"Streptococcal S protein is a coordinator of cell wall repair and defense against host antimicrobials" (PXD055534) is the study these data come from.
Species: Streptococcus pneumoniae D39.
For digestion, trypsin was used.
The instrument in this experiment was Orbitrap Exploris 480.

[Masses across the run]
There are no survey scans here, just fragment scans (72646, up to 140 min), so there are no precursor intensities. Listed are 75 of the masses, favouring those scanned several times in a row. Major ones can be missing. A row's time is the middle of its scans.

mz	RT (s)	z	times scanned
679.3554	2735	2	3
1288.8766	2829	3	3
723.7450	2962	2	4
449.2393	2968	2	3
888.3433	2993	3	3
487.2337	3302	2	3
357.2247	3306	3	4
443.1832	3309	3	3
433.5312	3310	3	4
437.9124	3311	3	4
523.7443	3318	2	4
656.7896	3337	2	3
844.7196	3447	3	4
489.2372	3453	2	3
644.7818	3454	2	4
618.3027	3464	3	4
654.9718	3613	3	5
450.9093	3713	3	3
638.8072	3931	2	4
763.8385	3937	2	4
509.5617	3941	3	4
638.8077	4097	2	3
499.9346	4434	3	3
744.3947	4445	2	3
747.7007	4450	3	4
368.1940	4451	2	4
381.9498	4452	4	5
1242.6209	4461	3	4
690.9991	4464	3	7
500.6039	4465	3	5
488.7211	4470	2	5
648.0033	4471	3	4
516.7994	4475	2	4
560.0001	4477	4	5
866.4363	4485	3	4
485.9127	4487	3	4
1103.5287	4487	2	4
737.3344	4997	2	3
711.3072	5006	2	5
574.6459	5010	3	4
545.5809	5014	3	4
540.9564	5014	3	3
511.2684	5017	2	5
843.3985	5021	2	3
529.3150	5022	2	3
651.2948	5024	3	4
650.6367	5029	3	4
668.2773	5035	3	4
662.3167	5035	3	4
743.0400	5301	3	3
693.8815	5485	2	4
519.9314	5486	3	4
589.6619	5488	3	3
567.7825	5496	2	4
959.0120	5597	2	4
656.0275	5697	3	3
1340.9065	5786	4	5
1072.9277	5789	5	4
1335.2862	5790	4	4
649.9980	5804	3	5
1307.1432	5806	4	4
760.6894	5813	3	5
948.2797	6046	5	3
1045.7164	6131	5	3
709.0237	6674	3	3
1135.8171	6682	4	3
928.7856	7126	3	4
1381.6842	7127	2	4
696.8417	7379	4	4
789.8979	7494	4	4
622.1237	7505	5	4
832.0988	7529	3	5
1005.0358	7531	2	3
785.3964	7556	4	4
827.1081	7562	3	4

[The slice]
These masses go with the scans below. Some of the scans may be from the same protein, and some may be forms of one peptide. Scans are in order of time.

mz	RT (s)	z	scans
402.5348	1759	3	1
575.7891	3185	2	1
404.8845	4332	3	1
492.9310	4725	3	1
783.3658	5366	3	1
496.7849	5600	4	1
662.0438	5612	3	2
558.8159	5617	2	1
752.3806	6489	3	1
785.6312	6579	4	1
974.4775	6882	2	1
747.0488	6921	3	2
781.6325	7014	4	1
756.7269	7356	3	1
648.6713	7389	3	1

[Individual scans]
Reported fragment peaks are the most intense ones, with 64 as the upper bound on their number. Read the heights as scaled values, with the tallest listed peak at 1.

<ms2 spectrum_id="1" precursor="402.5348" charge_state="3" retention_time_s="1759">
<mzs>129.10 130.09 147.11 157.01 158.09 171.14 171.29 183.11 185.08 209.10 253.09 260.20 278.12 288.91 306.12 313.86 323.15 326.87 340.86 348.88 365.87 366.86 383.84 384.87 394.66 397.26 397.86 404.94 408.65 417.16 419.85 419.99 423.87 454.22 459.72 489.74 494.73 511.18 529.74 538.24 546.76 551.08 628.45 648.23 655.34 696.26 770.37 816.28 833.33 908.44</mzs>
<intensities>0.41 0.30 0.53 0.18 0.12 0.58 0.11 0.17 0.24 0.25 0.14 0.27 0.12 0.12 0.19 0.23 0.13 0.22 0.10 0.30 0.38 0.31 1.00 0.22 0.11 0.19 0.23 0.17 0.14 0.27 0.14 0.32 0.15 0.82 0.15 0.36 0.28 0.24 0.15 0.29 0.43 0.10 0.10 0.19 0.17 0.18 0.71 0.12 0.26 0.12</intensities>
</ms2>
Proposed peptide: LNAHDEEHIK
How sure: 99%
Annotated peaks:
- y1, 147.11
- y2, 260.20
- y3, 397.26
- y5, 655.34
- y6, 770.37
- y7^2, 454.22
- y8^2, 489.74
- y9^2, 546.76
- y1-H2O, 129.10
- y1-NH3, 130.09
- y9-NH3^2, 538.24
- internal NAH, 323.15
- internal HDEE, 511.18

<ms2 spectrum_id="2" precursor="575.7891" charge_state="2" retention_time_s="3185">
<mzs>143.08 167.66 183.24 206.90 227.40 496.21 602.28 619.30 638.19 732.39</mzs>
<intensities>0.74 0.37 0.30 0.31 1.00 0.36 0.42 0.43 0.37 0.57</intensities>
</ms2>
Proposed peptide: AAEFIQENTK
How sure: 90%
Annotated peaks:
- y5, 619.30
- y6, 732.39
- b2, 143.08
- y5-NH3, 602.28

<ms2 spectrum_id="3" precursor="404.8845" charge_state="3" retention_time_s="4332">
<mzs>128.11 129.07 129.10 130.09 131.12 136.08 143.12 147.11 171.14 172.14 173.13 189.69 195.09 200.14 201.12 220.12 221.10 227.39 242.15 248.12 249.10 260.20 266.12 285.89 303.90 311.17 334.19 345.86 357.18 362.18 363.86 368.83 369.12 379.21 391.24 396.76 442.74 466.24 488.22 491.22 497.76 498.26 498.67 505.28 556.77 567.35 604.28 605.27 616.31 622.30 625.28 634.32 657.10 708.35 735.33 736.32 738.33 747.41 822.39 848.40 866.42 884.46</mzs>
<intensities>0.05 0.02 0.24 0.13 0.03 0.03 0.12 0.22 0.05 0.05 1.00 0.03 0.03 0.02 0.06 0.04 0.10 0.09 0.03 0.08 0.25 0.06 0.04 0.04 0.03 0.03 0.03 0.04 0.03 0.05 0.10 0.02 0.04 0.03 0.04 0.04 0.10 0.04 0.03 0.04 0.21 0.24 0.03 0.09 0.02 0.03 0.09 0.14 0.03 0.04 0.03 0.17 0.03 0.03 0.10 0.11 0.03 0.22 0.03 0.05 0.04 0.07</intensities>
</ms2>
Proposed peptide: SIQHIENMLK
How sure: 99%
Annotated peaks:
- y1, 147.11
- y2, 260.20
- y3, 391.24
- y4, 505.28
- y5, 634.32
- y6, 747.41
- y7, 884.46
- y7^2, 442.74
- b2, 201.12
- b4, 466.24
- y1-H2O, 129.10
- y1-NH3, 130.09
- y5-H2O, 616.31
- y8-H2O^2, 497.76
- b3-H2O, 311.17
- a2, 173.13
- internal IQ, 242.15
- internal QH, 266.12
- internal IEN, 357.18
- internal IQH, 379.21
- y8-H2O^2+i, 498.26

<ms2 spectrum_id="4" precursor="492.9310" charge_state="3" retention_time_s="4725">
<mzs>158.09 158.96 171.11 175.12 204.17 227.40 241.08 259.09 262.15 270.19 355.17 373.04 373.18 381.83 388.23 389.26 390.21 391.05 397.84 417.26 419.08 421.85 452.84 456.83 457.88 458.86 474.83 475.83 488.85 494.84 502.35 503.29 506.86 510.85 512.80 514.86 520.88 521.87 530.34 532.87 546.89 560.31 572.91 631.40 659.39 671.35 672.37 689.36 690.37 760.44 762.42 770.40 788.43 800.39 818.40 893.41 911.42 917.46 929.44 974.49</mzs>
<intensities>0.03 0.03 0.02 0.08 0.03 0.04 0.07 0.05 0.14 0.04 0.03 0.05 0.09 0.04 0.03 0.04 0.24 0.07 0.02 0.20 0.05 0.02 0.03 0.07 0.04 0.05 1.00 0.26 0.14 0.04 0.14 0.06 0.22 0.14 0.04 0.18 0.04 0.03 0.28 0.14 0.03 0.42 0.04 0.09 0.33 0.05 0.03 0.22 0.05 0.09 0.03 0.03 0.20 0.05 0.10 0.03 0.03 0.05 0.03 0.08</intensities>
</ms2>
Proposed peptide: RLFLEEEGLQSR
How sure: 99%
Annotated peaks:
- y1, 175.12
- y2, 262.15
- y3, 390.21
- y5, 560.31
- y6, 689.36
- y7, 818.40
- b2, 270.19
- b3, 417.26
- b4, 530.34
- b5, 659.39
- b6, 788.43
- b8, 974.49
- y1-NH3, 158.09
- y3-NH3, 373.18
- y6-H2O, 671.35
- y7-H2O, 800.39
- y8-H2O, 929.44
- a3, 389.26
- a4, 502.35
- a5, 631.40
- a6, 760.44
- internal GL, 171.11
- internal EE-H2O, 241.08
- internal EE, 259.09
- internal LFLE, 503.29

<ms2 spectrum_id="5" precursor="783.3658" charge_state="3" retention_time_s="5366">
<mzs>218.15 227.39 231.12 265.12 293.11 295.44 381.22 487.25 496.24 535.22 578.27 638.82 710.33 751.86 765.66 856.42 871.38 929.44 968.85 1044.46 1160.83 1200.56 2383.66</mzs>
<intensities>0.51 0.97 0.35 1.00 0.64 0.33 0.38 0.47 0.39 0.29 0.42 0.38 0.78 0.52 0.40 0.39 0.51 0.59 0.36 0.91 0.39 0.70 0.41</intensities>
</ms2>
Proposed peptide: YEDTNKHLFGVDFTNADYAK
How sure: 90%
Annotated peaks:
- y2, 218.15
- y3, 381.22
- y4, 496.24
- y8, 929.44
- y9, 1044.46
- y11, 1200.56
- b2, 293.11
- b12^2, 710.33
- a2, 265.12

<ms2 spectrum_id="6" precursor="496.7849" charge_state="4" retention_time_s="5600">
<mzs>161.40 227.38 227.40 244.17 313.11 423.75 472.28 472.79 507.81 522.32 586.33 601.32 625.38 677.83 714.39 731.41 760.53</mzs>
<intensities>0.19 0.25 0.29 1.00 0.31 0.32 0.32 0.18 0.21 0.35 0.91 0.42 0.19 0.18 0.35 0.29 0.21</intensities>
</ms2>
Proposed peptide: ITQHRPLPVEVLELDPK
How sure: 90%
Annotated peaks:
- y2, 244.17
- y4, 472.28
- y5, 601.32
- y6, 714.39
- b7^2, 423.75
- b10^2, 586.33

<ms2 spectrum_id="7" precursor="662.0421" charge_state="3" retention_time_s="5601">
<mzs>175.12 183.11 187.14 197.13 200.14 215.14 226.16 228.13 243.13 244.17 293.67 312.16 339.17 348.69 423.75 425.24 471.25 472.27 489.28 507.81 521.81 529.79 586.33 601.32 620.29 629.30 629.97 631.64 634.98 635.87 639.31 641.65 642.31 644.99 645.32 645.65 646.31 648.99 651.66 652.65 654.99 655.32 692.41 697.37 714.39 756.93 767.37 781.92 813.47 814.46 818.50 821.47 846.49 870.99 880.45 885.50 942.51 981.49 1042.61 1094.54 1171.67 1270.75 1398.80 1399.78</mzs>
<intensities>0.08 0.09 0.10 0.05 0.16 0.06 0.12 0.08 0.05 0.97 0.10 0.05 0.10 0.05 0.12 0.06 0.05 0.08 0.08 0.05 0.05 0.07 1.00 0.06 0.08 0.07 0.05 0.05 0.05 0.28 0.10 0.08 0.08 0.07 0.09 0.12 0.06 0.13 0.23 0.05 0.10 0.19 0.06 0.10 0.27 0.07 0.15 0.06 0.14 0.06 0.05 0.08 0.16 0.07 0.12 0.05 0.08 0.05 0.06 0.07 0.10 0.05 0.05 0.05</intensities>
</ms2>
Same neutral mass as scan 6, at another charge and at about the same time. Shared peaks include that scan's b7^2, b10^2, y2, y4, y5 and y6.
Proposed peptide: ITQHRPLPVEVLELDPK
How sure: 90%
Annotated peaks:
- y2, 244.17
- y4, 472.27
- y5, 601.32
- y6, 714.39
- y7, 813.47
- y8, 942.51
- y14^2, 821.47
- y15^2, 885.50
- b2, 215.14
- b7, 846.49
- b7^2, 423.75
- b9, 1042.61
- b9^2, 521.81
- b10, 1171.67
- b10^2, 586.33
- b11, 1270.75
- b11^2, 635.87
- b12^2, 692.41
- b13^2, 756.93
- b15^2, 870.99
- y2-H2O, 226.16
- y6-NH3, 697.37
- y6-H2O^2, 348.69
- b2-H2O, 197.13
- a2, 187.14
- a7, 818.50
- internal LE, 243.13
- internal PVEV, 425.24
- internal EVLE, 471.25

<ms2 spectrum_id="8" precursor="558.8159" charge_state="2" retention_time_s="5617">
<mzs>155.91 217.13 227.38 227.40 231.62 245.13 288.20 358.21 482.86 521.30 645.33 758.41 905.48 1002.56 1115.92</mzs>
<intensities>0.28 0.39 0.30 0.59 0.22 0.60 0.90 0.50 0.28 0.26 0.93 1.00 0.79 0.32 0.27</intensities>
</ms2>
Proposed peptide: IPFIANGDIR via the M+1 peak
How sure: 90%
Annotated peaks:
- y2, 288.20
- y6, 645.33
- y7, 758.41
- y8, 905.48
- b3, 358.21
- internal PF-CO, 217.13
- internal PF, 245.13

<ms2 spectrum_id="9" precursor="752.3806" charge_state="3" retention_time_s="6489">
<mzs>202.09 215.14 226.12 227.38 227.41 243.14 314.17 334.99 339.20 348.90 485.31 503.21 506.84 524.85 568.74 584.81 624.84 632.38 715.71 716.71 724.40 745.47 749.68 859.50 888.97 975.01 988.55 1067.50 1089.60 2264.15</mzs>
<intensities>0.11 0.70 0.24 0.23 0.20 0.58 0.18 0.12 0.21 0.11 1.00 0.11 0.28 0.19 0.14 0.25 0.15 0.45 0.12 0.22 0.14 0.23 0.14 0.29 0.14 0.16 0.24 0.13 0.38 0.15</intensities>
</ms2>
Proposed peptide: LEAM(+15.99)TDDKFVTENIFPQIK
How sure: 90%
Annotated peaks:
- y4, 485.31
- y5, 632.38
- y6, 745.47
- y7, 859.50
- y8, 988.55
- y9, 1089.60
- b2, 243.14
- b3, 314.17
- y15-H2O^2, 888.97
- a2, 215.14
- internal PQ, 226.12
- internal PQI, 339.20

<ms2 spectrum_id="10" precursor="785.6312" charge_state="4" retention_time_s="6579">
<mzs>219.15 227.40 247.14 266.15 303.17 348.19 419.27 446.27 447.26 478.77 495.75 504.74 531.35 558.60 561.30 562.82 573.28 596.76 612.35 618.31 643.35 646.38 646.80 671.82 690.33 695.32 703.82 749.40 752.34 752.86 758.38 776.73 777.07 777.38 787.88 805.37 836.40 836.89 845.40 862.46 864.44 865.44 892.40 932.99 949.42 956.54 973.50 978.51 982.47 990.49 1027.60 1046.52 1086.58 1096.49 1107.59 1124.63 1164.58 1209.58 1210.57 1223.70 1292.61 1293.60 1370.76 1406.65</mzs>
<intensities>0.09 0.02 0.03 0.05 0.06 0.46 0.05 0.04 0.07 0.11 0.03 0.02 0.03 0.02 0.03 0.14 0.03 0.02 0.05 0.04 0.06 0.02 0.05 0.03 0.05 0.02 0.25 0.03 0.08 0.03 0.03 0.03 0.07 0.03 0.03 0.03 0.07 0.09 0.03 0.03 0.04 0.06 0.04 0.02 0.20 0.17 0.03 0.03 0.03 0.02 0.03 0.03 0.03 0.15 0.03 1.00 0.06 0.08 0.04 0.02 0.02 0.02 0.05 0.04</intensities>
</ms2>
Proposed peptide: TLHM(+15.99)LHIDEGENPVSIQLFGSDEDSLAR
How sure: 90%
Annotated peaks:
- y4, 446.27
- y5, 561.30
- y6, 690.33
- y7, 805.37
- y8, 892.40
- y9, 949.42
- y10, 1096.49
- y11, 1209.58
- b7, 862.46
- b11, 1292.61
- b11^2, 646.80
- b12, 1406.65
- b12^2, 703.82
- b13^2, 752.34
- b15^2, 845.40
- b10-H2O^2, 573.28
- b12-NH3^2, 695.32
- b15-H2O^2, 836.40
- b15-NH3^2, 836.89

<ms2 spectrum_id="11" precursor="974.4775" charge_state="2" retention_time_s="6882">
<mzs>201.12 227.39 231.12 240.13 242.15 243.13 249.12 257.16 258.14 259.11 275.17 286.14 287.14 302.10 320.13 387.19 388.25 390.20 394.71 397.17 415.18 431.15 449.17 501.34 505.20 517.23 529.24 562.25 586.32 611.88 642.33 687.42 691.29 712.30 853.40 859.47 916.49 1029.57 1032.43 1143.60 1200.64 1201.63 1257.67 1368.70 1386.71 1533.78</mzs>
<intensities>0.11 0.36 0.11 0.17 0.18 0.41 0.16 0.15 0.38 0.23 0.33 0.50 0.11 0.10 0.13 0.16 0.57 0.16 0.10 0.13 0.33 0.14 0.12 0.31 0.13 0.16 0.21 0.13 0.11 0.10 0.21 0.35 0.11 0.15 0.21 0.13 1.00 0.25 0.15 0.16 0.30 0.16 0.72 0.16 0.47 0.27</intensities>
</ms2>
Proposed peptide: GDIEFEGGNIGGDWIIQK
How sure: 99%
Annotated peaks:
- y2, 275.17
- y3, 388.25
- y4, 501.34
- y5, 687.42
- y7, 859.47
- y8, 916.49
- y9, 1029.57
- y10, 1143.60
- y11, 1200.64
- y12, 1257.67
- y13, 1386.71
- y14, 1533.78
- b3, 286.14
- b4, 415.18
- b5, 562.25
- b6, 691.29
- y2-H2O, 257.16
- y13-H2O, 1368.70
- b4-H2O, 397.17
- a3, 258.14
- a4, 387.19
- internal IQ, 242.15
- internal IE, 243.13

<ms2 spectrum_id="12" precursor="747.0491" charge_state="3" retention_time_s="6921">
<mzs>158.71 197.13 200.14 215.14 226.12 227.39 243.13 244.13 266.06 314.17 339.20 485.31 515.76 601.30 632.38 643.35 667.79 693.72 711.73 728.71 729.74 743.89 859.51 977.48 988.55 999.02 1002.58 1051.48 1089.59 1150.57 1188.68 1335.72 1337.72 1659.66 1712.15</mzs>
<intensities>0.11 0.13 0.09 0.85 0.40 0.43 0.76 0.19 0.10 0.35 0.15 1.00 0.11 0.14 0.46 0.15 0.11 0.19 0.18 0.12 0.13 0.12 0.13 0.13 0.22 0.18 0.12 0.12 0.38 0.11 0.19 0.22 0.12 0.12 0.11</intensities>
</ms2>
Relative to scan 9, the neutral mass is about 15.99 Da lighter. The peaks in common include that scan's b2, b3, y4, y5, y7, y8 and y9.
Proposed peptide: LEAMTDDKFVTENIFPQIK
How sure: 99%
Annotated peaks:
- y4, 485.31
- y5, 632.38
- y7, 859.51
- y8, 988.55
- y9, 1089.59
- y10, 1188.68
- y11, 1335.72
- y17^2, 999.02
- b2, 243.13
- b3, 314.17
- b9, 1051.48
- a2, 215.14
- internal PQ, 226.12
- internal DK, 244.13
- internal PQI, 339.20

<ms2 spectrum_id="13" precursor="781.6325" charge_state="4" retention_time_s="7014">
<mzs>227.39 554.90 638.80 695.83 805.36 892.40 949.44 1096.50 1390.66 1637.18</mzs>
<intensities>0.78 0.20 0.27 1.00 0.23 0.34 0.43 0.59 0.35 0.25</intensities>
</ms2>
Against scan 10, this peptide measures about 15.99 Da lighter. Shared peaks include that scan's y7, y8, y9 and y10. Shifted by that mass, divided by the ion's charge: scan 10's b11^2 to 638.80, b12 to 1390.66, b12^2 to 695.83.
Proposed peptide: TLHMLHIDEGENPVSIQLFGSDEDSLAR
How sure: 60%
Close rivals: something else, 40%
Annotated peaks:
- y7, 805.36
- y8, 892.40
- y9, 949.44
- y10, 1096.50
- b11^2, 638.80
- b12, 1390.66
- b12^2, 695.83

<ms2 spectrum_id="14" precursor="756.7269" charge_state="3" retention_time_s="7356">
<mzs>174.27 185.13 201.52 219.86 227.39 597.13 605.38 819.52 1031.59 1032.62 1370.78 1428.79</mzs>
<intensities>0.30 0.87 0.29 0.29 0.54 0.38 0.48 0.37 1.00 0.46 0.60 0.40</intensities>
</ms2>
Proposed peptide: IAVSGEM(+15.99)HGPELPDTIFLLGR
How sure: 90%
Annotated peaks:
- y5, 605.38
- y7, 819.52
- y9, 1031.59
- y12, 1370.78
- b2, 185.13

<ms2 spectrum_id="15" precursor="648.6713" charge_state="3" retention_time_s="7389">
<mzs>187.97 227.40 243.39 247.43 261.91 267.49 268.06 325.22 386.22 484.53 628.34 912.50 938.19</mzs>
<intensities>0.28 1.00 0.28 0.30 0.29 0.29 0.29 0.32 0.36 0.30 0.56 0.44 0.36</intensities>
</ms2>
Proposed peptide: TNLNTPFMIGNIEIPNR
How sure: 60%
Close rivals: something else, 40%
Annotated peaks:
- y3, 386.22
- y5, 628.34
- y8, 912.50

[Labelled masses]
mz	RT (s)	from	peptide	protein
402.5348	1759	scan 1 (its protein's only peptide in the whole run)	LNAHDEEHIK	adcC (rests on one peptide)
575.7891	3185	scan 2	AAEFIQENTK	tRNA-dihydrouridine synthase (Q8DN06)
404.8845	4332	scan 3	SIQHIENMLK	gltX
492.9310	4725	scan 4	RLFLEEEGLQSR	spxB
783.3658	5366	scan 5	YEDTNKHLFGVDFTNADYAK	spxB
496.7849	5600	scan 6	ITQHRPLPVEVLELDPK	spxB
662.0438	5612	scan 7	ITQHRPLPVEVLELDPK	spxB
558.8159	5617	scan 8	IPFIANGDIR via the M+1 peak	tRNA-dihydrouridine synthase (Q8DN06)
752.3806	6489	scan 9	LEAM(+15.99)TDDKFVTENIFPQIK	gltX
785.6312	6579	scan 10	TLHM(+15.99)LHIDEGENPVSIQLFGSDEDSLAR	tRNA-dihydrouridine synthase (Q8DN06)
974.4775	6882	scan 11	GDIEFEGGNIGGDWIIQK	gltX
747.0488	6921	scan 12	LEAMTDDKFVTENIFPQIK	gltX
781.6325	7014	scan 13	TLHMLHIDEGENPVSIQLFGSDEDSLAR (uncertain)	tRNA-dihydrouridine synthase (Q8DN06), if the peptide is right
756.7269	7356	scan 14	IAVSGEM(+15.99)HGPELPDTIFLLGR	gltX
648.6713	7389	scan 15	TNLNTPFMIGNIEIPNR (uncertain)	tRNA-dihydrouridine synthase (Q8DN06), if the peptide is right

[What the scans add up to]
- Scans 2, 8 and 10: 3 peptides of tRNA-dihydrouridine synthase (spr1994, Q8DN06). These scans cover residues 71-108 and 213-222 of its 336 residues. Scans 13 and 15 may belong here too.
- Scans 3, 9, 11, 12 and 14: 4 peptides of Glutamate--tRNA ligase (gltX, Q04IA3). These scans cover residues 174-191, 413-431, 450-470 and 473-482 of its 486 residues.
- Scans 4, 5, 6 and 7: 3 peptides of Pyruvate oxidase (spxB, Q54970). These scans cover residues 478-497, 538-554 and 577-588 of its 591 residues.